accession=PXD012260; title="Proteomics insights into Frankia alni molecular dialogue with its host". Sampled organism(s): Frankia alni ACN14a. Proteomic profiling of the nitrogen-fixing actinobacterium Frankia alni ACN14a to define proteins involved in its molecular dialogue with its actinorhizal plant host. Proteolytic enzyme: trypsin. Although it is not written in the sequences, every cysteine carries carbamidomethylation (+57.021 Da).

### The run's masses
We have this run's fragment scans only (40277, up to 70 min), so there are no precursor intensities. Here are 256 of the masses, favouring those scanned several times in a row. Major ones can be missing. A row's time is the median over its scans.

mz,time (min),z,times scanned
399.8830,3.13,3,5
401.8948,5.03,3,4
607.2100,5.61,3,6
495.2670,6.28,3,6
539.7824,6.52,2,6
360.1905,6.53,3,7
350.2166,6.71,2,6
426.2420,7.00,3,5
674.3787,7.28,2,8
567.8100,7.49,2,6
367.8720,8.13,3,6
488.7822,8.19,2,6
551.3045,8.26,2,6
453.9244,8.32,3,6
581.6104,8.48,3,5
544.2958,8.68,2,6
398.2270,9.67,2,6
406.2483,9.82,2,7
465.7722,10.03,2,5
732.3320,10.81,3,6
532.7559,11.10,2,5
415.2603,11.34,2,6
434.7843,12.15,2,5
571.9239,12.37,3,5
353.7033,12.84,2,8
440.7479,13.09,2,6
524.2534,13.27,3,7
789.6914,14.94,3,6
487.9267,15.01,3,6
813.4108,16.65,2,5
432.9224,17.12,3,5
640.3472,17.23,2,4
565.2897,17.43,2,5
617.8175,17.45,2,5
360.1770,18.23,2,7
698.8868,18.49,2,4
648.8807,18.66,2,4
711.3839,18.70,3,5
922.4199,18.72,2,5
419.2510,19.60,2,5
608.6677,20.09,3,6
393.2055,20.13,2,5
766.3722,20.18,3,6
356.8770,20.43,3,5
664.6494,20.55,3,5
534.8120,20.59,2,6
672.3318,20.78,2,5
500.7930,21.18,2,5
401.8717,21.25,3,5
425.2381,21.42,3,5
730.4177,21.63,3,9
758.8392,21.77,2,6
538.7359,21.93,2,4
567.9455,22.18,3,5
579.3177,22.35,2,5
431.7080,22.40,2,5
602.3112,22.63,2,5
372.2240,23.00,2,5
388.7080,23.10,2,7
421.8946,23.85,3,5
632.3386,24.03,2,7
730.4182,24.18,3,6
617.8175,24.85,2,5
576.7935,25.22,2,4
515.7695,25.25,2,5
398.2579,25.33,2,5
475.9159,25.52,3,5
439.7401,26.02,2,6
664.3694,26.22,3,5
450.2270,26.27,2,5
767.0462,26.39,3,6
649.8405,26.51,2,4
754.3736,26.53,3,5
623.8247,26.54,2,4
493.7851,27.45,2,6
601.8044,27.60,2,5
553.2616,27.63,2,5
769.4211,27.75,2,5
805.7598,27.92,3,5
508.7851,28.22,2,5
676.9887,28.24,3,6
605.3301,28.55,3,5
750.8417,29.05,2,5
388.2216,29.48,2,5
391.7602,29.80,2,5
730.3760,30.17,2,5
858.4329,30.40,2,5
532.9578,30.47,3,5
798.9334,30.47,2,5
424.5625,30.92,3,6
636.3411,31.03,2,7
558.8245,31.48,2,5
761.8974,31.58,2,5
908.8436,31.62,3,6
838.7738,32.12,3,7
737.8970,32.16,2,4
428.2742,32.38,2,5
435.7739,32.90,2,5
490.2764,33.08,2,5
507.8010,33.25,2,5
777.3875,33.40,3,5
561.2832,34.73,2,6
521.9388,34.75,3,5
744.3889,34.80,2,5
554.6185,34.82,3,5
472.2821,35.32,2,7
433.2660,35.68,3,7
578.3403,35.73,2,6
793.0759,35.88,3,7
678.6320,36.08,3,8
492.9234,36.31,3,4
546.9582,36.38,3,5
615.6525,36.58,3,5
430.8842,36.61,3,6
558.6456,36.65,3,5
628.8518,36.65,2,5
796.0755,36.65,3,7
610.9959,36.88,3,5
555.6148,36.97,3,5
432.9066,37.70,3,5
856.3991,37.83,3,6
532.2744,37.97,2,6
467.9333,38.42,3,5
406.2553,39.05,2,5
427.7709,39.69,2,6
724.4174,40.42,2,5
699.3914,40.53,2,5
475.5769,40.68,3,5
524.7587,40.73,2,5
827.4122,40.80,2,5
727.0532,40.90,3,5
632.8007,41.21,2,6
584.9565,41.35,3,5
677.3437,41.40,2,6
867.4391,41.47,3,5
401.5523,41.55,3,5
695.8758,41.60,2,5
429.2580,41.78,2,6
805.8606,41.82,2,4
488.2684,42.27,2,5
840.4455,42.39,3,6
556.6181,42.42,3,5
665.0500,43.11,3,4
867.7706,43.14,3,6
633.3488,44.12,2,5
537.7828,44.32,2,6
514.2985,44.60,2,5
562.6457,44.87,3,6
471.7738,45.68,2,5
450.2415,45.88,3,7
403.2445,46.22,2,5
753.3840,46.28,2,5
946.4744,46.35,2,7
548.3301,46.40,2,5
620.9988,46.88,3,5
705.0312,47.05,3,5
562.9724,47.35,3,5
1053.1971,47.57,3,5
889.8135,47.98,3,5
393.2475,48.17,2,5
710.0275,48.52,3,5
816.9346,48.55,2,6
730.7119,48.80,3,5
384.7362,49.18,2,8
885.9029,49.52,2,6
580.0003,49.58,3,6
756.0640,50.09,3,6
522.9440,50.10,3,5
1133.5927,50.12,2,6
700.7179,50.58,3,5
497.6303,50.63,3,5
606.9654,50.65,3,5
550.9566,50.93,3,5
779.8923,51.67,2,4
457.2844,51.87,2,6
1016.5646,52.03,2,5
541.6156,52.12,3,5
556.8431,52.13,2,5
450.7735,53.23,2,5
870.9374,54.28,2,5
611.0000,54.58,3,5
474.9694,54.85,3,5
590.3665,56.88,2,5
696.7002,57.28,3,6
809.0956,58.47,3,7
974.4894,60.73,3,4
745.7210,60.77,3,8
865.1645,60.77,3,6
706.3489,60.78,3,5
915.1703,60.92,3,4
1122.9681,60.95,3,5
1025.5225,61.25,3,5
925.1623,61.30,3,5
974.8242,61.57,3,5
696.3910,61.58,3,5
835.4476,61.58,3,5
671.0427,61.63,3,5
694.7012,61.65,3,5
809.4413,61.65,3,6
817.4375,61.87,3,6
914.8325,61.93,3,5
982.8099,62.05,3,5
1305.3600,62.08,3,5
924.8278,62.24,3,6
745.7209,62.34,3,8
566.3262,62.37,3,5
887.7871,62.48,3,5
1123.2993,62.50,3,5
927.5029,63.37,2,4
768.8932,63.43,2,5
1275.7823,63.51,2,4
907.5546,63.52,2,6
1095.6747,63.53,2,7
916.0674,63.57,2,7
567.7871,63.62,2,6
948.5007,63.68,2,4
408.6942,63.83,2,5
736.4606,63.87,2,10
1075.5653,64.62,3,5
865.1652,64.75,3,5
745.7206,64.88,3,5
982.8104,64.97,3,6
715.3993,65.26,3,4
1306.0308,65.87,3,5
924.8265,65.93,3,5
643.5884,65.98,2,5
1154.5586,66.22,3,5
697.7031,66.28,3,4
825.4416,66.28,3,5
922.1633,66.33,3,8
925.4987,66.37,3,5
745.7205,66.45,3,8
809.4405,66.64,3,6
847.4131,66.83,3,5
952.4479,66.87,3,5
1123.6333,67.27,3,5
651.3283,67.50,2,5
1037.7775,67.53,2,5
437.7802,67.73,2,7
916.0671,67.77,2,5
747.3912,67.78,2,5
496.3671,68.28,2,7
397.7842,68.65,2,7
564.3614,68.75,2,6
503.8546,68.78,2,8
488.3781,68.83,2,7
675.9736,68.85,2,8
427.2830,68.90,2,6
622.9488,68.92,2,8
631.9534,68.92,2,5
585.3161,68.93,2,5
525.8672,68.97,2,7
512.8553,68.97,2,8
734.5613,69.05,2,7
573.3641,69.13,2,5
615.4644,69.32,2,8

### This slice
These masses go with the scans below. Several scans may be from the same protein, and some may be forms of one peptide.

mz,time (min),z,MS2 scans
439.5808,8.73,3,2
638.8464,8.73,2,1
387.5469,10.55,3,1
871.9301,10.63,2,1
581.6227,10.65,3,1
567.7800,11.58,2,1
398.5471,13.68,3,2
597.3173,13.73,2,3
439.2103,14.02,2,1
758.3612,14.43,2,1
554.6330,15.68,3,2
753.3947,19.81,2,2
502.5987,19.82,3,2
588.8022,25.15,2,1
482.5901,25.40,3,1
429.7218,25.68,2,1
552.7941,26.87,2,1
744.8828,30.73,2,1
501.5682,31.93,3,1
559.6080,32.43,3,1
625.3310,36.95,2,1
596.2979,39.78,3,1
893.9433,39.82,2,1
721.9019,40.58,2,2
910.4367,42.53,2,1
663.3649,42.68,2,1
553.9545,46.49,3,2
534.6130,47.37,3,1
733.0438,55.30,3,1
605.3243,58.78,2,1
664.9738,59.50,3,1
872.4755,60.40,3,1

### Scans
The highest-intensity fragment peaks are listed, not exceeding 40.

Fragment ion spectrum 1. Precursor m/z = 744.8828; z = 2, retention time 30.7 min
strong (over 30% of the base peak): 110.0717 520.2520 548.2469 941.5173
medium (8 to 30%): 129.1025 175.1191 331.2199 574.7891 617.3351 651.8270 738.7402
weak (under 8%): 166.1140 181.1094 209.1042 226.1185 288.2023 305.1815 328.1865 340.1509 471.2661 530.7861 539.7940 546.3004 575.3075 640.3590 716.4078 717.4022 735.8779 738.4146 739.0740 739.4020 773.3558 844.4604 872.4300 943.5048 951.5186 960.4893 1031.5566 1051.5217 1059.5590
What each peak is:
y1 175.1191
y5 546.3004
y6 617.3351
y7 716.4078
y8 844.4604
y9 941.5173
y9(2+) 471.2661
y10(2+) 539.7940
y11(2+) 575.3075
b3 340.1509
b5 548.2469
b7 773.3558
b8 872.4300
y10-H2O(2+) 530.7861
a5 520.2520
precursor-H2O(2+) 735.8779
int AH-CO 181.1094
int AH 209.1042
int PQ 226.1185
H immonium 110.0717
Peptide: (-17.03)-QLDAHPQVAATAQR [0.99]
Protein: DUF3618 domain-containing protein (FRAAL0499, Q0RTC7)

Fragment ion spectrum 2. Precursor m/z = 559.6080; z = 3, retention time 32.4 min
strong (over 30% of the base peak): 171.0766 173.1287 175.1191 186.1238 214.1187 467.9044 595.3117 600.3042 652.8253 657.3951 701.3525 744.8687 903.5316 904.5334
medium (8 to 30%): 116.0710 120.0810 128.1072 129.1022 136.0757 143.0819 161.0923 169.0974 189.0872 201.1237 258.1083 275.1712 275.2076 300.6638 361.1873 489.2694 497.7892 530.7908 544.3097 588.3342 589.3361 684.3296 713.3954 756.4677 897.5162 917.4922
What each peak is:
y1 175.1191
y5 589.3361
y9(2+) 530.7908
y10(2+) 595.3117
y11(2+) 652.8253
y12(2+) 701.3525
y12(3+) 467.9044
y13(2+) 744.8687
b2 189.0872
b2-H2O 171.0766
b3-H2O 258.1083
a2 161.0923
Peptide: STSPDEIRSDIEATR [0.99]
Protein: DUF3618 domain-containing protein (FRAAL0499, Q0RTC7)

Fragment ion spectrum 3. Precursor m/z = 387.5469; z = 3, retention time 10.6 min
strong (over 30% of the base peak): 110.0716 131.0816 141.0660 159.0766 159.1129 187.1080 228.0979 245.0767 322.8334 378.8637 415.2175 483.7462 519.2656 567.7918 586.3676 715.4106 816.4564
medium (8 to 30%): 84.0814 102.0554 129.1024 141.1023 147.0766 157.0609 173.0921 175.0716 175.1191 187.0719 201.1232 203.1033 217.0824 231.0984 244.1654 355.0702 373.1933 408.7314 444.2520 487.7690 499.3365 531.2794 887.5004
What each peak is:
y2 244.1654
y4 499.3365
y5 586.3676
y6 715.4106
y7 816.4564
y7(2+) 408.7314
y8 887.5004
y8(2+) 444.2520
y9(2+) 487.7690
y10(2+) 531.2794
b2 187.1080
y1-H2O 129.1024
a2 159.1129
K-NH3 immonium 84.0814
E immonium 102.0554
Peptide: VSSATESVRPK [0.99]
Protein: DUF3618 domain-containing protein (FRAAL0499, Q0RTC7)

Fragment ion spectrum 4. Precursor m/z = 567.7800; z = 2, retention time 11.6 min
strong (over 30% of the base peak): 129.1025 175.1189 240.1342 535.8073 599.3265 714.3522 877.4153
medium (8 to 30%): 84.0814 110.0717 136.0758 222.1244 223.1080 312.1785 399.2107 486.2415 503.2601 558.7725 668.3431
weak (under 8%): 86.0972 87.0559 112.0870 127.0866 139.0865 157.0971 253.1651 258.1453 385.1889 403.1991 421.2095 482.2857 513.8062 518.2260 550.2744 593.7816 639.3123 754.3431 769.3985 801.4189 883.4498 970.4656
What each peak is:
y1 175.1189
y2 312.1785
y3 399.2107
y4 486.2415
y5 599.3265
y6 714.3522
y7 877.4153
y8(2+) 503.2601
b2 258.1453
b3 421.2095
b2-H2O 240.1342
b3-H2O 403.1991
b4-H2O 518.2260
precursor-H2O(2+) 558.7725
K-NH3 immonium 84.0814
L/I immonium 86.0972
H immonium 110.0717
R-NH3 immonium 112.0870
Y immonium 136.0758
Peptide: EKYDLSSHR [0.99]
Protein: Acyl-CoA ligase (FRAAL5525, Q0REF2)

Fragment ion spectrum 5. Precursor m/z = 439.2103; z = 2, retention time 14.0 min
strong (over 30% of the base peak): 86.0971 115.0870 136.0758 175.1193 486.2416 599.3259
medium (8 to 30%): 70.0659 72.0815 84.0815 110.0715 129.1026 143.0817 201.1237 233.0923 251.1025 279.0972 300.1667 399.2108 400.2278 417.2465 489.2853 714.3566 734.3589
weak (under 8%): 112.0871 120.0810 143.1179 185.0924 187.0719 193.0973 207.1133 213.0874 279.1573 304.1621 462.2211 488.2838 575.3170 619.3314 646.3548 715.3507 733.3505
Compared with scan 4, this peptide measures about 257.14 Da lighter. Shared peaks include scan 4's y1, y3, y4, y5 and y6.
What each peak is:
y1 175.1193
y3 399.2108
y4 486.2416
y5 599.3259
y5(2+) 300.1667
y6 714.3566
b2 279.0972
a2 251.1025
int LS 201.1237
L/I immonium 86.0971
H immonium 110.0715
R-NH3 immonium 112.0871
Y immonium 136.0758
Peptide: YDLSSHR [0.99]
Protein: Acyl-CoA ligase (FRAAL5525, Q0REF2)

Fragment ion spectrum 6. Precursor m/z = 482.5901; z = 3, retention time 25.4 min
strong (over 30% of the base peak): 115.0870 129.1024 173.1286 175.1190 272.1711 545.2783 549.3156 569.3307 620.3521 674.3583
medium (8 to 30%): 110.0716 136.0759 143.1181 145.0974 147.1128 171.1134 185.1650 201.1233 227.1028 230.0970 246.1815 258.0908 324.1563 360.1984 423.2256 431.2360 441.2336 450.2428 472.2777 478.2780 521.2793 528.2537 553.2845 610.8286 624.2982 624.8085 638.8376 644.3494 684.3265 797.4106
What each peak is:
y1 147.1128
y2 246.1815
y4 472.2777
y5 569.3307
b2 171.1134
b5 478.2780
b6 549.3156
b7 620.3521
y1-H2O 129.1024
a2 143.1181
int PPE 324.1563
int PPEV 423.2256
H immonium 110.0716
Peptide: VAVHAAAPCPPEVK [0.99]
Protein: Acyl-CoA ligase (FRAAL5525, Q0REF2)

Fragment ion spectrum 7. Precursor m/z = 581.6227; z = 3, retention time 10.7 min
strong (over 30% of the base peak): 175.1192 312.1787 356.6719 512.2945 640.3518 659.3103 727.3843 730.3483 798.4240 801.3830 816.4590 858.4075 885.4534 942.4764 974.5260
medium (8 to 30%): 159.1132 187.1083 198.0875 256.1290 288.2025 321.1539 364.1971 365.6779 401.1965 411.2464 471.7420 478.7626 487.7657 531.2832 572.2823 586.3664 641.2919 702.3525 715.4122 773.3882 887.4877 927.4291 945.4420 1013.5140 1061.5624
What each peak is:
y1 175.1192
y2 312.1787
y3 411.2464
y4 512.2945
y5 640.3518
y6 727.3843
y6(2+) 364.1971
y7 798.4240
y8 885.4534
y9 942.4764
y9(2+) 471.7420
y10 1013.5140
b6 572.2823
b7 659.3103
b8 730.3483
b8(2+) 365.6779
b9 801.3830
b9(2+) 401.1965
b10 858.4075
b11 945.4420
b7-H2O(2+) 321.1539
b8-H2O(2+) 356.6719
b11-H2O 927.4291
a8 702.3525
a9 773.3882
Peptide: ARDTAGSAAGSASQTVHR [0.99]
Protein: DUF3618 domain-containing protein (FRAAL0499, Q0RTC7)
Apparently also in the isolation window: VSSATESVRPK, 2+, precursor 580.82. Ions: b2 187.1083, y5 586.3664, y6 715.4122, y7 816.4590, y9 974.5260, y10 1061.5624

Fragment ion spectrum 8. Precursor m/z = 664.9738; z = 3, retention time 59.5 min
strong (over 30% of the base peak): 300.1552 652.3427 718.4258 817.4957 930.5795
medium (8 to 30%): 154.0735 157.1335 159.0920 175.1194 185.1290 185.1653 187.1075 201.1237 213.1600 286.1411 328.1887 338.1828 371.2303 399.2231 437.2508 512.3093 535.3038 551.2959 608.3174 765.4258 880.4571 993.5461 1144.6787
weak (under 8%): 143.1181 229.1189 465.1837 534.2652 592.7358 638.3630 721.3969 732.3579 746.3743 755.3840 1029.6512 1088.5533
What each peak is: none
Peptide: not identified
Several fragments fit a peptide of similar m/z: LADVLVPFLVSR, 2+, precursor 664.90. Ions: y1 175.1194, b2 185.1290, b3 300.1552, b4 399.2231, b5 512.3093, y6 718.4258, y7 817.4957, y8 930.5795, y9 1029.6512, y10 1144.6787

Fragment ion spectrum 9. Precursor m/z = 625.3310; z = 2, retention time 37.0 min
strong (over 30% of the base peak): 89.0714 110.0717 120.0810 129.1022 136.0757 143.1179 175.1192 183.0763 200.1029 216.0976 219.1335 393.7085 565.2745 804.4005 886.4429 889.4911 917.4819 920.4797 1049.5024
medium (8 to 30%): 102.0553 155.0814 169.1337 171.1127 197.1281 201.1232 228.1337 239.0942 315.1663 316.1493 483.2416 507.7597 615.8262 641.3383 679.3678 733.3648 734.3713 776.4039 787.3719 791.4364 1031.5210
What each peak is:
y2 219.1335
b5 641.3383
b6 804.4005
b7 917.4819
b8 1031.5210
y2-H2O 201.1232
y3-H2O 315.1663
y3-NH3 316.1493
b6-NH3 787.3719
b8-NH3(2+) 507.7597
a6 776.4039
a7 889.4911
Y immonium 136.0757
Peptide: QLRDQYLNTV [0.90]
Protein: Acyl-CoA ligase (FRAAL5525, Q0REF2)

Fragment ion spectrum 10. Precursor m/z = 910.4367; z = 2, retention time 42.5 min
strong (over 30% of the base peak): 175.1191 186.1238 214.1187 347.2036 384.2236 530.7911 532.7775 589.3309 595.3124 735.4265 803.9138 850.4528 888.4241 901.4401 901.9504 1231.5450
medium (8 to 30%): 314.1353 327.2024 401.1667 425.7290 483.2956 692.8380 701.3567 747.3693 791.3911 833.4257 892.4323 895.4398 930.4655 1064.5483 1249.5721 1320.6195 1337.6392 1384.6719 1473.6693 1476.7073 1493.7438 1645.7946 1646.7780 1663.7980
Relative to scan 2, the neutral mass is about 143.06 Da heavier. Shared peaks include that scan's y1, y5, y9(2+), y10(2+) and y12(2+).
What each peak is:
y1 175.1191
y3 347.2036
y5 589.3309
y7 791.3911
y9(2+) 530.7911
y10(2+) 595.3124
y12(2+) 701.3567
b11 1231.5450
b13 1473.6693
y8-NH3 930.4655
y12-NH3 1384.6719
y12-NH3(2+) 692.8380
b3-H2O 314.1353
b4-H2O 401.1667
precursor-H2O(2+) 901.4401
Peptide: (+42.01)-TSTSPDEIRSDIEATR [0.90]
Protein: DUF3618 domain-containing protein (FRAAL0499, Q0RTC7)

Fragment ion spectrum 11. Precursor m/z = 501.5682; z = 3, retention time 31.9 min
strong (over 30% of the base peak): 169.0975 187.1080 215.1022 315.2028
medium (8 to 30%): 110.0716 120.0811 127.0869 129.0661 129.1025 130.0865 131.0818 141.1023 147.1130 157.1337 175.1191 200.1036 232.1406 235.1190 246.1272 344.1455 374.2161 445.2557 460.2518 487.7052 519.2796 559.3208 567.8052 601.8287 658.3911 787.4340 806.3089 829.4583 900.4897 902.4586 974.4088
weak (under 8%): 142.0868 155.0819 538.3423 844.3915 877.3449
What each peak is:
y1 147.1130
y3 315.2028
y7 844.3915
b2 215.1022
y1-H2O 129.1025
y1-NH3 130.0865
a2 187.1080
H immonium 110.0716
F immonium 120.0811
Peptide: DVPAFEYHNDPAK [0.90]
Protein: Acyl-CoA ligase (FRAAL5525, Q0REF2)

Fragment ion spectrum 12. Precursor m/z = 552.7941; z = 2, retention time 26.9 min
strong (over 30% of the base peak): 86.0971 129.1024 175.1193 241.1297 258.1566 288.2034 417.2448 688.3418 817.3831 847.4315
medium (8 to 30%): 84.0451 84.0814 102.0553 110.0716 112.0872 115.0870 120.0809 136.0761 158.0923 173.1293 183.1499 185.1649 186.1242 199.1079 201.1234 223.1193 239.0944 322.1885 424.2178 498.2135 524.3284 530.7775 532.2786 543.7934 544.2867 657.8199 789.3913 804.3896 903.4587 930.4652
What each peak is:
y1 175.1193
y2 288.2034
y3 417.2448
y4 532.2786
y7 847.4315
y7(2+) 424.2178
b2 258.1566
b6 688.3418
b7 817.3831
b8 930.4652
y1-NH3 158.0923
b2-NH3 241.1297
a7 789.3913
precursor-H2O(2+) 543.7934
precursor-NH3(2+) 544.2867
E-H2O immonium 84.0451
L/I immonium 86.0971
E immonium 102.0553
R-NH3 immonium 112.0872
F immonium 120.0809
Peptide: TRPFADELR [0.99]
Protein: Methyltransferase type 11 domain-containing protein (FRAAL0970, Q0RS29)

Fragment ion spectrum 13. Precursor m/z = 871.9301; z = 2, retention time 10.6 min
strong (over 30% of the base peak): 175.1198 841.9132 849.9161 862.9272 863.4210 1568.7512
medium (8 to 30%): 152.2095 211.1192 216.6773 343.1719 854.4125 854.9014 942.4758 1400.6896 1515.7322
What each peak is:
y1 175.1198
y9 942.4758
y15 1400.6896
y16 1515.7322
b3 343.1719
b17 1568.7512
b2-NH3 211.1192
precursor-H2O(2+) 862.9272
precursor-NH3(2+) 863.4210
Peptide: ARDTAGSAAGSASQTVHR [0.60]
Protein: DUF3618 domain-containing protein (FRAAL0499, Q0RTC7), if the peptide is right

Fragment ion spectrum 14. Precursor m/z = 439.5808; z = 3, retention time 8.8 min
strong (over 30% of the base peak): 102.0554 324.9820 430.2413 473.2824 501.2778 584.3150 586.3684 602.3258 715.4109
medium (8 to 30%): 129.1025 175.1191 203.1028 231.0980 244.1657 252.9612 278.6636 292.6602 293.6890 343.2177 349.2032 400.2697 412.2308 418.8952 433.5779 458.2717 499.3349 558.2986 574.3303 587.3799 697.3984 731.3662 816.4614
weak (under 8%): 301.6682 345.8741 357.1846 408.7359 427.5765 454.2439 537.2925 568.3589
Relative to scan 3, this peptide measures about 156.10 Da heavier. The peaks in common include scan 3's y2, y4, y5, y6, y7 and y7(2+).
What each peak is:
y2 244.1657
y3 400.2697
y4 499.3349
y5 586.3684
y5(2+) 293.6890
y6 715.4109
y7 816.4614
y7(2+) 408.7359
b4 430.2413
b5 501.2778
b6 602.3258
b6(2+) 301.6682
b7 731.3662
b10(2+) 537.2925
y1-H2O 129.1025
y5-H2O 568.3589
y6-H2O 697.3984
y6-H2O(2+) 349.2032
b4-H2O 412.2308
b6-H2O 584.3150
b6-H2O(2+) 292.6602
b7-H2O(2+) 357.1846
a5 473.2824
a6 574.3303
precursor-H2O(3+) 433.5779
int TE-CO 203.1028
int TE 231.0980
E immonium 102.0554
Peptide: RVSSATESVRPK [0.99]
Protein: DUF3618 domain-containing protein (FRAAL0499, Q0RTC7)

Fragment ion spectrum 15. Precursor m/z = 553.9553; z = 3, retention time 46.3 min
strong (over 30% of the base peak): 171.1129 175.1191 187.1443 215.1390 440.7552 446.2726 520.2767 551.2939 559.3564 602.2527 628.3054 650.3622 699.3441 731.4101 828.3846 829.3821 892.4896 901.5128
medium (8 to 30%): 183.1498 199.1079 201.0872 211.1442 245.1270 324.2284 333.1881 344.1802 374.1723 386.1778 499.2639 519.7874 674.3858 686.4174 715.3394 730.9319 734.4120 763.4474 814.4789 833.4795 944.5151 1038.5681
What each peak is:
y1 175.1191
y3 333.1881
y4 446.2726
y5 559.3564
y6 674.3858
y7 731.4101
y9 944.5151
b5 602.2527
b6 715.3394
b7 829.3821
y2-NH3 245.1270
int RDN 386.1778
Peptide: SRDNEINVGDLLASR at M+1 [0.99]
Protein: ABC transporter ATP-binding protein putative membrane protein (FRAAL1896, Q0RPI5)

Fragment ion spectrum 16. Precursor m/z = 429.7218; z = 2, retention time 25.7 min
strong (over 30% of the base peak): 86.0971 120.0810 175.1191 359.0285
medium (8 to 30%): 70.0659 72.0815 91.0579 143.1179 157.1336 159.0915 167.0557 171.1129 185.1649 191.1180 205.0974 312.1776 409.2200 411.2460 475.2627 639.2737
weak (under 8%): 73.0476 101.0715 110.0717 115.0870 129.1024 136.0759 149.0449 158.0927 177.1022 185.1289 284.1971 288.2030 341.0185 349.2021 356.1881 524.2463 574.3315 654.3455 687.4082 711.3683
What each peak is:
y1 175.1191
y2 312.1776
y3 411.2460
y5 654.3455
y6 711.3683
y6(2+) 356.1881
b2 205.0974
y1-NH3 158.0927
a2 177.1022
V immonium 72.0815
H immonium 110.0717
F immonium 120.0810
W immonium 159.0915
Peptide: FGGWVHR [0.99]
Protein: Acyl-CoA ligase (FRAAL5525, Q0REF2)

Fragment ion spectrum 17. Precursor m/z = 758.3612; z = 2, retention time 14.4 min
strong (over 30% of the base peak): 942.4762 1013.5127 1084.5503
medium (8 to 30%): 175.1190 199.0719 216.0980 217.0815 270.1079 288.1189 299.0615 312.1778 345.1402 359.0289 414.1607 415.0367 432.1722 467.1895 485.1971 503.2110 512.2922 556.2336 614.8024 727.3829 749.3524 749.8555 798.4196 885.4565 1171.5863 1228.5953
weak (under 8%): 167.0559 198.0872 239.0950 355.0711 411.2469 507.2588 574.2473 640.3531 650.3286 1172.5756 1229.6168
Relative to scan 7, this peptide measures about 227.14 Da lighter. Recurring here: scan 7's y3, y4, y5, y6, y7, y8, y9 and y10. Shifted by that mass: scan 7's b6 to 345.1402 (b4 here), b7 to 432.1722 (b5 here), b8 to 503.2110 (b6 here), b9 to 574.2473 (b7 here).
What each peak is:
y1 175.1190
y2 312.1778
y3 411.2469
y4 512.2922
y5 640.3531
y6 727.3829
y7 798.4196
y8 885.4565
y9 942.4762
y10 1013.5127
y10(2+) 507.2588
y11 1084.5503
y12 1171.5863
y13 1228.5953
y13(2+) 614.8024
y14(2+) 650.3286
b2 217.0815
b3 288.1189
b4 345.1402
b5 432.1722
b6 503.2110
b7 574.2473
b2-H2O 199.0719
b3-H2O 270.1079
b5-H2O 414.1607
b6-H2O 485.1971
b7-H2O 556.2336
precursor-H2O(2+) 749.3524
precursor-NH3(2+) 749.8555
int SQ-H2O 198.0872
int SQ 216.0980
Peptide: DTAGSAAGSASQTVHR [0.99]
Protein: DUF3618 domain-containing protein (FRAAL0499, Q0RTC7)

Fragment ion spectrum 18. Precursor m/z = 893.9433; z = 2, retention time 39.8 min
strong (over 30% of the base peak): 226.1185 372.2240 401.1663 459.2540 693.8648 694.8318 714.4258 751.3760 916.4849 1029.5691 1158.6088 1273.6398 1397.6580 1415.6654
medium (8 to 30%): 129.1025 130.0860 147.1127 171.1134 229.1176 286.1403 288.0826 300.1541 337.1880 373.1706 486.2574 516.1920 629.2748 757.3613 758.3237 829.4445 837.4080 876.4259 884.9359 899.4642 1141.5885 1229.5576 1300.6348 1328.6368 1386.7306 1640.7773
What each peak is:
y1 147.1127
y3 372.2240
y4 459.2540
y6 714.4258
y7 829.4445
y8 916.4849
y9 1029.5691
y10 1158.6088
y11 1273.6398
y12 1386.7306
y12(2+) 693.8648
y13(2+) 751.3760
y15(2+) 837.4080
b2 171.1134
b3 286.1403
b4 401.1663
b6 629.2748
b7 758.3237
b11 1229.5576
b12 1328.6368
b13 1415.6654
b15 1640.7773
y1-H2O 129.1025
y1-NH3 130.0860
y8-NH3 899.4642
y10-NH3 1141.5885
b13-H2O 1397.6580
a4 373.1706
a12 1300.6348
precursor-H2O(2+) 884.9359
int PQ 226.1185
int DL 229.1176
int GDD 288.0826
Peptide: LGDDLDELSDRVSPQK [0.99]
Protein: DUF3618 domain-containing protein (FRAAL0499, Q0RTC7)

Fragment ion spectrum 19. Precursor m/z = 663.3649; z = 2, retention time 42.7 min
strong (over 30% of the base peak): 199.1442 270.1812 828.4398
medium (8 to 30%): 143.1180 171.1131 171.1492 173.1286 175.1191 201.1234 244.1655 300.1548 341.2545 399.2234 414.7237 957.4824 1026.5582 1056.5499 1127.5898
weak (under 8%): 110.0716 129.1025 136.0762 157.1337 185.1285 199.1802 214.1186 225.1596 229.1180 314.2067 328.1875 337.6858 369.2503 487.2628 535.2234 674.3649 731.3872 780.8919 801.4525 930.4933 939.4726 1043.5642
What each peak is:
y1 175.1191
y6 674.3649
y6(2+) 337.6858
y7 731.3872
y8 828.4398
y8(2+) 414.7237
y9 957.4824
y10 1056.5499
y11 1127.5898
b2 199.1442
b3 270.1812
b4 369.2503
y9-H2O 939.4726
a2 171.1492
a4 341.2545
int VA-CO 143.1180
int LA-CO 157.1337
int VA 171.1131
int LA 185.1285
int VE-CO 201.1234
int VE 229.1180
int AVE 300.1548
int VAVE 399.2234
Peptide: VVAVEPGPSMLAR [0.99]
Protein: Methyltransferase type 11 domain-containing protein (FRAAL0970, Q0RS29)

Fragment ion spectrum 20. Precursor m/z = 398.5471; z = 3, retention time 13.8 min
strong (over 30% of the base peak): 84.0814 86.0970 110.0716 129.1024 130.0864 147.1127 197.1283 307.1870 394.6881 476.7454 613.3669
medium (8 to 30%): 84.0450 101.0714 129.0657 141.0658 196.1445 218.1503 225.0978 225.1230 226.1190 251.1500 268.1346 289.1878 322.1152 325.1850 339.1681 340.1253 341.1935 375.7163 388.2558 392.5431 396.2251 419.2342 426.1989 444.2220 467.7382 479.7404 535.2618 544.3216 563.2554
What each peak is:
y1 147.1127
y2 218.1503
y3 289.1878
y4 388.2558
y6 613.3669
y6(2+) 307.1870
y7(2+) 375.7163
y8(2+) 419.2342
y9(2+) 476.7454
y1-H2O 129.1024
y1-NH3 130.0864
y9-H2O(2+) 467.7382
b2-NH3 225.1230
b3-H2O 339.1681
b4-H2O 426.1989
b5-H2O 563.2554
b7-H2O(2+) 394.6881
b8-H2O(2+) 444.2220
b9-H2O(2+) 479.7404
a1 101.0714
precursor-H2O(3+) 392.5431
int SH 225.0978
int PQ 226.1190
int DSH-H2O 322.1152
int PQV 325.1850
int DSH 340.1253
int PQVA 396.2251
Q-NH3 immonium 84.0450
K-NH3 immonium 84.0814
L/I immonium 86.0970
H immonium 110.0716
Peptide: QLDSHPQVAAK [0.99]
Protein: DUF3618 domain-containing protein (FRAAL0499, Q0RTC7)

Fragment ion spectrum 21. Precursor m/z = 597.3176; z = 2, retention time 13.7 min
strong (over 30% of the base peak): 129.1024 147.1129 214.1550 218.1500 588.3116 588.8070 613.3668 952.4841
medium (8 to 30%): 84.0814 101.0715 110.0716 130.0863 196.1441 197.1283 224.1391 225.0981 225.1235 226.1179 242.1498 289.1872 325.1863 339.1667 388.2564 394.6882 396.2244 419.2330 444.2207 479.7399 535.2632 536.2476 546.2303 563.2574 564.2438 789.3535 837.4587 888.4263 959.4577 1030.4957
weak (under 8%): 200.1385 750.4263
Same neutral mass as scan 20, in a different charge state and at about the same time. The peaks in common include scan 20's y1, y2, y3, y4, y6 and y8(2+).
What each peak is:
y1 147.1129
y2 218.1500
y3 289.1872
y4 388.2564
y6 613.3668
y7 750.4263
y8 837.4587
y8(2+) 419.2330
y9 952.4841
b2 242.1498
y1-H2O 129.1024
y1-NH3 130.0863
y2-H2O 200.1385
b2-H2O 224.1391
b2-NH3 225.1235
b3-H2O 339.1667
b5-H2O 563.2574
b5-NH3 564.2438
b7-NH3 789.3535
b7-H2O(2+) 394.6882
b8-NH3 888.4263
b8-H2O(2+) 444.2207
b9-NH3 959.4577
b9-H2O(2+) 479.7399
b10-NH3 1030.4957
a1 101.0715
a2 214.1550
precursor-H2O(2+) 588.3116
precursor-NH3(2+) 588.8070
int SH 225.0981
int PQ 226.1179
int PQV 325.1863
int PQVA 396.2244
K-NH3 immonium 84.0814
H immonium 110.0716
Peptide: QLDSHPQVAAK [0.99]
Protein: DUF3618 domain-containing protein (FRAAL0499, Q0RTC7)

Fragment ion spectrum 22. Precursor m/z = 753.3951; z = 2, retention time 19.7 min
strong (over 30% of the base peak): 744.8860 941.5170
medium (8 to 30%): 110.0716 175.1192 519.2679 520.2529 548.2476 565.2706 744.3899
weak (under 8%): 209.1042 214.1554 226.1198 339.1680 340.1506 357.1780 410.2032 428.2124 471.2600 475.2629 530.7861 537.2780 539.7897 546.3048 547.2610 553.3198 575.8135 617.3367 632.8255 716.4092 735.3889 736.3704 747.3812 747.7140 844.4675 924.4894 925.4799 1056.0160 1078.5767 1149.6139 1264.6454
Against scan 1, the neutral mass is about 17.02 Da heavier. Shared peaks include that scan's y1, y5, y6, y7, y8, y9, y9(2+) and y10(2+). Shifted by that mass: that scan's b3 to 357.1780, b5 to 565.2706.
What each peak is:
y1 175.1192
y4 475.2629
y5 546.3048
y6 617.3367
y7 716.4092
y8 844.4675
y9 941.5170
y9(2+) 471.2600
y10 1078.5767
y10(2+) 539.7897
y11 1149.6139
y12 1264.6454
y12(2+) 632.8255
b3 357.1780
b4 428.2124
b5 565.2706
y9-NH3 924.4894
y10-H2O(2+) 530.7861
b3-H2O 339.1680
b3-NH3 340.1506
b4-H2O 410.2032
b5-H2O 547.2610
b5-NH3 548.2476
a2 214.1554
a5 537.2780
precursor-H2O(2+) 744.3899
precursor-NH3(2+) 744.8860
int AH 209.1042
int PQ 226.1198
H immonium 110.0716
Peptide: QLDAHPQVAATAQR [0.99]
Protein: DUF3618 domain-containing protein (FRAAL0499, Q0RTC7)

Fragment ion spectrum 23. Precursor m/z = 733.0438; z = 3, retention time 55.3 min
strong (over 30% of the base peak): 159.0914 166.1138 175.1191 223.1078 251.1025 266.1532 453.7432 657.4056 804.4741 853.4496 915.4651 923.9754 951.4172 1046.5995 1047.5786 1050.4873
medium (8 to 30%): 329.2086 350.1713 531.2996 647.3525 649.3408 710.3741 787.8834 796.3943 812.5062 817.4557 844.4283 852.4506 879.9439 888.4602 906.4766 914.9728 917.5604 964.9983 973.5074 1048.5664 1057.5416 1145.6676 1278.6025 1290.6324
What each peak is:
y1 175.1191
y2(2+) 166.1138
y4 531.2996
y4(2+) 266.1532
y7 906.4766
y7(2+) 453.7432
y11(2+) 710.3741
y13(2+) 796.3943
y15(2+) 888.4602
y16(2+) 923.9754
y17(2+) 973.5074
y17(3+) 649.3408
b2 251.1025
b3 350.1713
b12 1290.6324
y13-NH3(2+) 787.8834
y14-NH3(2+) 844.4283
y15-NH3(2+) 879.9439
y16-H2O(2+) 914.9728
y17-NH3(2+) 964.9983
b9-H2O 915.4651
a2 223.1078
Peptide: SYVAAIGDRLEDFLDAERR at M+1 [0.99]
Protein: Methyltransferase type 11 domain-containing protein (FRAAL0970, Q0RS29)

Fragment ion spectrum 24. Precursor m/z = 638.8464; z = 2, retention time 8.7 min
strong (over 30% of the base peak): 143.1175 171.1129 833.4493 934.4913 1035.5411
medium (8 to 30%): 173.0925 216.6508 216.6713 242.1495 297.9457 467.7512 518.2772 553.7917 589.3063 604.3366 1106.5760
What each peak is:
y5 604.3366
y8 833.4493
y9 934.4913
y9(2+) 467.7512
y10 1035.5411
y10(2+) 518.2772
y11 1106.5760
y11(2+) 553.7917
y12(2+) 589.3063
b2 171.1129
b3 242.1495
a2 143.1175
int AT 173.0925
Peptide: VAATTGTATEKAR [0.99]
Protein: DUF3618 domain-containing protein (FRAAL0499, Q0RTC7)

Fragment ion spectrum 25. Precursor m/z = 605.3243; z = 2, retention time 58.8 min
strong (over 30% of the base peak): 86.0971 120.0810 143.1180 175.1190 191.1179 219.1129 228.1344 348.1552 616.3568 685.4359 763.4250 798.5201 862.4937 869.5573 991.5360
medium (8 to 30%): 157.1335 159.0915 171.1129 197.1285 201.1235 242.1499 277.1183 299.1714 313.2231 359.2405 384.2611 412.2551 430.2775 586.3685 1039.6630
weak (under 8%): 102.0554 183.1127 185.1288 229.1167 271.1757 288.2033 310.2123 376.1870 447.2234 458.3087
What each peak is:
y1 175.1190
y2 288.2033
y3 359.2405
y4 430.2775
y5 616.3568
y6 763.4250
y7 862.4937
y8 991.5360
b2 219.1129
b3 348.1552
b4 447.2234
y2-NH3 271.1757
a2 191.1179
int AL-CO 157.1335
int AL 185.1288
int EV-CO 201.1235
int EV 229.1167
int FE 277.1183
int FEV 376.1870
L/I immonium 86.0971
E immonium 102.0554
F immonium 120.0810
W immonium 159.0915
Peptide: AFEVFWAALR [0.99]
Protein: Acyl-CoA ligase (FRAAL5525, Q0REF2)
Apparently also in the isolation window: GIGLAIVQALVR, 2+, precursor 605.39. Ions: b2 171.1129, b3 228.1344, b5 412.2551, y4 458.3087, y5 586.3685, y6 685.4359, y7 798.5201, y8 869.5573, y10 1039.6630

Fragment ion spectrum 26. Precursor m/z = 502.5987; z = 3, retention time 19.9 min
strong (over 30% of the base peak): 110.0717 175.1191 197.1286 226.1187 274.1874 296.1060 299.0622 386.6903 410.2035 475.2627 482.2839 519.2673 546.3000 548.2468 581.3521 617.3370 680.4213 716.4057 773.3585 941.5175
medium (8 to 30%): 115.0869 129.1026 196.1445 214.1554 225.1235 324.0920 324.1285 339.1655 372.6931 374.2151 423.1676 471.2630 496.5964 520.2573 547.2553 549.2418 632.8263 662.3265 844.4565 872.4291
Same neutral mass as scan 22, in a different charge state and at about the same time. Shared peaks include scan 22's y4, y5, y6, y7, y8, y9, y9(2+) and y12(2+).
What each peak is:
y1 175.1191
y3 374.2151
y4 475.2627
y5 546.3000
y6 617.3370
y7 716.4057
y8 844.4565
y9 941.5175
y9(2+) 471.2630
y12(2+) 632.8263
b6 662.3265
b2-NH3 225.1235
b3-H2O 339.1655
b4-H2O 410.2035
b5-NH3 548.2468
b7-NH3 773.3585
b7-H2O(2+) 386.6903
b8-NH3 872.4291
a2 214.1554
precursor-H2O(3+) 496.5964
int PQ 226.1187
int DAH 324.1285
H immonium 110.0717
Peptide: QLDAHPQVAATAQR [0.99]
Protein: DUF3618 domain-containing protein (FRAAL0499, Q0RTC7)

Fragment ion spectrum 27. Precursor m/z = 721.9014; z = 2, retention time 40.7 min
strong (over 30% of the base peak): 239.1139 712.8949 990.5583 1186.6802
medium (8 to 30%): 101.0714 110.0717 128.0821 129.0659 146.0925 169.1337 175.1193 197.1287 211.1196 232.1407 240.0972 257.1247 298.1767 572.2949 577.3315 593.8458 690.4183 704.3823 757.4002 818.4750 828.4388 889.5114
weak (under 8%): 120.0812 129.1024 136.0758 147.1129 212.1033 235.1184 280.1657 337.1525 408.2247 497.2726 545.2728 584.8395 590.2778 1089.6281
What each peak is:
y1 175.1193
y5 577.3315
y6 690.4183
y7 818.4750
y8 889.5114
y9 990.5583
y10 1089.6281
y11 1186.6802
y11(2+) 593.8458
b2 257.1247
y11-H2O(2+) 584.8395
b2-H2O 239.1139
b2-NH3 240.0972
b3-NH3 337.1525
a1 101.0714
precursor-H2O(2+) 712.8949
int PV-CO 169.1337
int PV 197.1287
int PVT-H2O 280.1657
int PVT 298.1767
int PVTAQ 497.2726
Peptide: QQPVTAQLSTLTR [0.99]
Protein: ABC transporter ATP-binding protein putative membrane protein (FRAAL1896, Q0RPI5)

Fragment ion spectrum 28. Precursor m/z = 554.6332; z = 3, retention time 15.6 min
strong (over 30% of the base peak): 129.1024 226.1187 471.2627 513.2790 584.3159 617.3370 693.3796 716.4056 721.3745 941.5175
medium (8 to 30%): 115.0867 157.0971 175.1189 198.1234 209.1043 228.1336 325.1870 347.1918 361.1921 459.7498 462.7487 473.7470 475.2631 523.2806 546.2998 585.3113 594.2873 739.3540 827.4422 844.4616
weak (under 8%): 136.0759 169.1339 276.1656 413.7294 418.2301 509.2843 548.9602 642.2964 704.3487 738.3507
Compared with scan 22, the neutral mass is about 156.10 Da heavier. Recurring here: that scan's y1, y4, y5, y6, y7, y8, y9 and y9(2+). Moved by the same mass: scan 22's b3 to 513.2790 (b4 here), b4 to 584.3159 (b5 here), b5 to 721.3745 (b6 here).
What each peak is:
y1 175.1189
y4 475.2631
y5 546.2998
y6 617.3370
y7 716.4056
y8 844.4616
y9 941.5175
y9(2+) 471.2627
b4 513.2790
b5 584.3159
b6 721.3745
b6(2+) 361.1921
b8(2+) 473.7470
b9(2+) 523.2806
y8-NH3 827.4422
y8-H2O(2+) 413.7294
y9-NH3(2+) 462.7487
b6-NH3 704.3487
b11-H2O(2+) 585.3113
a6 693.3796
precursor-NH3(3+) 548.9602
int PQ-CO 198.1234
int AH 209.1043
int PQ 226.1187
int QV 228.1336
int PQV 325.1870
Peptide: RQLDAHPQVAATAQR [0.99]
Protein: DUF3618 domain-containing protein (FRAAL0499, Q0RTC7)

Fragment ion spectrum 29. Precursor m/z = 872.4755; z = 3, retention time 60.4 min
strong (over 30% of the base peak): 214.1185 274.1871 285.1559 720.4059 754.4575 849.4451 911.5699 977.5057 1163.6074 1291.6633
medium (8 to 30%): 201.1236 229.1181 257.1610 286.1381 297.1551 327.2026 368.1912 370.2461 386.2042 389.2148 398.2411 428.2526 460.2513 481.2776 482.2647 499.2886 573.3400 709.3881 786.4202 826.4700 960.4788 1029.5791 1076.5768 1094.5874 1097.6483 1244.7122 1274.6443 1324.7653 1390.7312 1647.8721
What each peak is:
y2 274.1871
y3 389.2148
y4 460.2513
y5 573.3400
y6 720.4059
y7 849.4451
y8 977.5057
y9 1076.5768
y10 1163.6074
y11 1291.6633
y12 1390.7312
y15 1647.8721
b3 214.1185
b4 285.1559
b5 398.2411
b6 499.2886
y2-NH3 257.1610
y8-NH3 960.4788
y11-NH3 1274.6443
b6-H2O 481.2776
b13-H2O 1094.5874
a5 370.2461
int SL 201.1236
int PTS 286.1381
int AAAL 327.2026
int SLVQ 428.2526
Peptide: AAAALTPTSLAGSLVQSVQEFLADVR [0.99]
Protein: Secreted protein (FRAAL5253, Q0RF64)

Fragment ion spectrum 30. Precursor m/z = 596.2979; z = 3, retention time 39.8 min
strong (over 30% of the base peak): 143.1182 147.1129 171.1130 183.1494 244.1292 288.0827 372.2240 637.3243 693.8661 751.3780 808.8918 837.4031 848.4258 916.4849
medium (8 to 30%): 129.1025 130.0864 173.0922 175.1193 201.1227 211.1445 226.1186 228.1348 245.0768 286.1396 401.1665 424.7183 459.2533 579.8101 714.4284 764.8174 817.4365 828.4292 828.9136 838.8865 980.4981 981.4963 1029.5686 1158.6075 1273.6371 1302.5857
The same neutral mass as scan 18, at another charge and at about the same time. The peaks in common include that scan's y6, y8, y9, y10, y11, y12(2+), y13(2+) and y15(2+).
What each peak is:
y1 147.1129
y3 372.2240
y4 459.2533
y6 714.4284
y8 916.4849
y9 1029.5686
y10 1158.6075
y10(2+) 579.8101
y11 1273.6371
y11(2+) 637.3243
y12(2+) 693.8661
y13(2+) 751.3780
y14(2+) 808.8918
y15(2+) 837.4031
b2 171.1130
b3 286.1396
b4 401.1665
y1-H2O 129.1025
y1-NH3 130.0864
a2 143.1182
int LS 201.1227
int PQ 226.1186
int DE 245.0768
int GDD 288.0827
Peptide: LGDDLDELSDRVSPQK [0.99]
Protein: DUF3618 domain-containing protein (FRAAL0499, Q0RTC7)

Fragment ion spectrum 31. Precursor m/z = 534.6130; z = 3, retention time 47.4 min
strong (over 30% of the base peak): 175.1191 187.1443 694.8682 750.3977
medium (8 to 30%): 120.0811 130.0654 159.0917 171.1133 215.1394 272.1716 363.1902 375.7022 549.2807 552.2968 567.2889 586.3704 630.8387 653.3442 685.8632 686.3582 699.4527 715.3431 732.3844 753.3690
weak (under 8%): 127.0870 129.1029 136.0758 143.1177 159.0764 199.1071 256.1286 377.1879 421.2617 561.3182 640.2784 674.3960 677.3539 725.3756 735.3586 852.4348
What each peak is:
y1 175.1191
y4 552.2968
y5 653.3442
y6 750.3977
y6(2+) 375.7022
b2 215.1394
b5 567.2889
b6 753.3690
b6(2+) 377.1879
b7 852.4348
y6-H2O 732.3844
b5-H2O 549.2807
b6-H2O 735.3586
a2 187.1443
a6 725.3756
int PT-CO 171.1133
int PT 199.1071
F immonium 120.0811
W immonium 159.0917
Peptide: ITHSQWVPTMFVR [0.99]
Protein: Acyl-CoA ligase (FRAAL5525, Q0REF2)

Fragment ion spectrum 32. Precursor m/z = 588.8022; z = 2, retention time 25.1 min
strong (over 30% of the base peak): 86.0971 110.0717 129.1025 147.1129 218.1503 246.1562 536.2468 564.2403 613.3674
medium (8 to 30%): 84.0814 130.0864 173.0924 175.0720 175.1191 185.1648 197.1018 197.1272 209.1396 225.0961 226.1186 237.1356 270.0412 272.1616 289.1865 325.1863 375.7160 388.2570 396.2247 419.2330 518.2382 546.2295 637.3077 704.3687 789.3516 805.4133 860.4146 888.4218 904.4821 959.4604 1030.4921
Against scan 20, the neutral mass is about 17.03 Da lighter. Shared peaks include that scan's y1, y2, y3, y4, y6, y7(2+) and y8(2+).
What each peak is:
y1 147.1129
y2 218.1503
y3 289.1865
y4 388.2570
y6 613.3674
y7(2+) 375.7160
y8(2+) 419.2330
b5 564.2403
b7 789.3516
b8 888.4218
b9 959.4604
b10 1030.4921
y1-H2O 129.1025
y1-NH3 130.0864
y3-NH3 272.1616
b5-H2O 546.2295
a2 197.1272
a5 536.2468
int SH-CO 197.1018
int SH 225.0961
int PQ 226.1186
int PQV 325.1863
int PQVA 396.2247
K-NH3 immonium 84.0814
L/I immonium 86.0971
H immonium 110.0717
Peptide: (-17.03)-QLDSHPQVAAK [0.99]
Protein: DUF3618 domain-containing protein (FRAAL0499, Q0RTC7)

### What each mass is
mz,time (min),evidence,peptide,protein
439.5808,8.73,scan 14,RVSSATESVRPK,DUF3618 domain-containing protein (Q0RTC7)
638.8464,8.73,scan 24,VAATTGTATEKAR,DUF3618 domain-containing protein (Q0RTC7)
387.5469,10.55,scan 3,VSSATESVRPK,DUF3618 domain-containing protein (Q0RTC7)
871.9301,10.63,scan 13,ARDTAGSAAGSASQTVHR (uncertain),"DUF3618 domain-containing protein (Q0RTC7), if the peptide is right"
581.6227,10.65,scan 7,ARDTAGSAAGSASQTVHR,DUF3618 domain-containing protein (Q0RTC7)
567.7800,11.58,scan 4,EKYDLSSHR,Acyl-CoA ligase (Q0REF2)
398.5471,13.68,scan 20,QLDSHPQVAAK,DUF3618 domain-containing protein (Q0RTC7)
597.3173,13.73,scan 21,QLDSHPQVAAK,DUF3618 domain-containing protein (Q0RTC7)
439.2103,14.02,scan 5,YDLSSHR,Acyl-CoA ligase (Q0REF2)
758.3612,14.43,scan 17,DTAGSAAGSASQTVHR,DUF3618 domain-containing protein (Q0RTC7)
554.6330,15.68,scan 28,RQLDAHPQVAATAQR,DUF3618 domain-containing protein (Q0RTC7)
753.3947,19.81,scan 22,QLDAHPQVAATAQR,DUF3618 domain-containing protein (Q0RTC7)
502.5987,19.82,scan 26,QLDAHPQVAATAQR,DUF3618 domain-containing protein (Q0RTC7)
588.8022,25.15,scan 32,(-17.03)-QLDSHPQVAAK,DUF3618 domain-containing protein (Q0RTC7)
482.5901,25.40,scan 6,VAVHAAAPCPPEVK,Acyl-CoA ligase (Q0REF2)
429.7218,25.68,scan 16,FGGWVHR,Acyl-CoA ligase (Q0REF2)
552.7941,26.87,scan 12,TRPFADELR,Methyltransferase type 11 domain-containing protein (Q0RS29)
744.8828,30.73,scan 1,(-17.03)-QLDAHPQVAATAQR,DUF3618 domain-containing protein (Q0RTC7)
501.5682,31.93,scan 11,DVPAFEYHNDPAK,Acyl-CoA ligase (Q0REF2)
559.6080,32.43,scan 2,STSPDEIRSDIEATR,DUF3618 domain-containing protein (Q0RTC7)
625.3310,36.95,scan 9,QLRDQYLNTV,Acyl-CoA ligase (Q0REF2)
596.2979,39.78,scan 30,LGDDLDELSDRVSPQK,DUF3618 domain-containing protein (Q0RTC7)
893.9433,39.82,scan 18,LGDDLDELSDRVSPQK,DUF3618 domain-containing protein (Q0RTC7)
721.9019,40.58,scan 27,QQPVTAQLSTLTR,ABC transporter ATP-binding protein putative membrane protein (Q0RPI5)
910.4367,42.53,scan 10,(+42.01)-TSTSPDEIRSDIEATR,DUF3618 domain-containing protein (Q0RTC7)
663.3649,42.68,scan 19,VVAVEPGPSMLAR,Methyltransferase type 11 domain-containing protein (Q0RS29)
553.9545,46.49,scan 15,SRDNEINVGDLLASR at M+1,ABC transporter ATP-binding protein putative membrane protein (Q0RPI5)
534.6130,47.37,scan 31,ITHSQWVPTMFVR,Acyl-CoA ligase (Q0REF2)
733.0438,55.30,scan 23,SYVAAIGDRLEDFLDAERR at M+1,Methyltransferase type 11 domain-containing protein (Q0RS29)
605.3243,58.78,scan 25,AFEVFWAALR,Acyl-CoA ligase (Q0REF2)
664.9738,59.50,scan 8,unknown,-
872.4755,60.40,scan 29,AAAALTPTSLAGSLVQSVQEFLADVR,Secreted protein (Q0RF64)

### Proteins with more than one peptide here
- Scans 1, 2, 3, 7, 10, 14, 17, 18, 20, 21, 22, 24, 26, 28, 30 and 32: 11 peptides of DUF3618 domain-containing protein (FRAAL0499, Q0RTC7). These scans cover residues 2-17, 20-35, 47-71 and 83-126 of its 181 residues. Scan 13 may belong here too.
- Scans 4, 5, 6, 9, 11, 16, 25 and 31: 8 peptides of Acyl-CoA ligase (FRAAL5525, Q0REF2). These scans cover residues 83-92, 240-246, 271-283, 293-315, 384-396 and 527-536 of its 536 residues.
- Scans 12, 19 and 23: 3 peptides of Methyltransferase type 11 domain-containing protein (FRAAL0970, Q0RS29). These scans cover residues 58-70, 161-169 and 201-219 of its 246 residues.
- Scans 15 and 27: 2 peptides of ABC transporter ATP-binding protein putative membrane protein (FRAAL1896, Q0RPI5). These scans cover residues 220-234 and 588-600 of its 902 residues.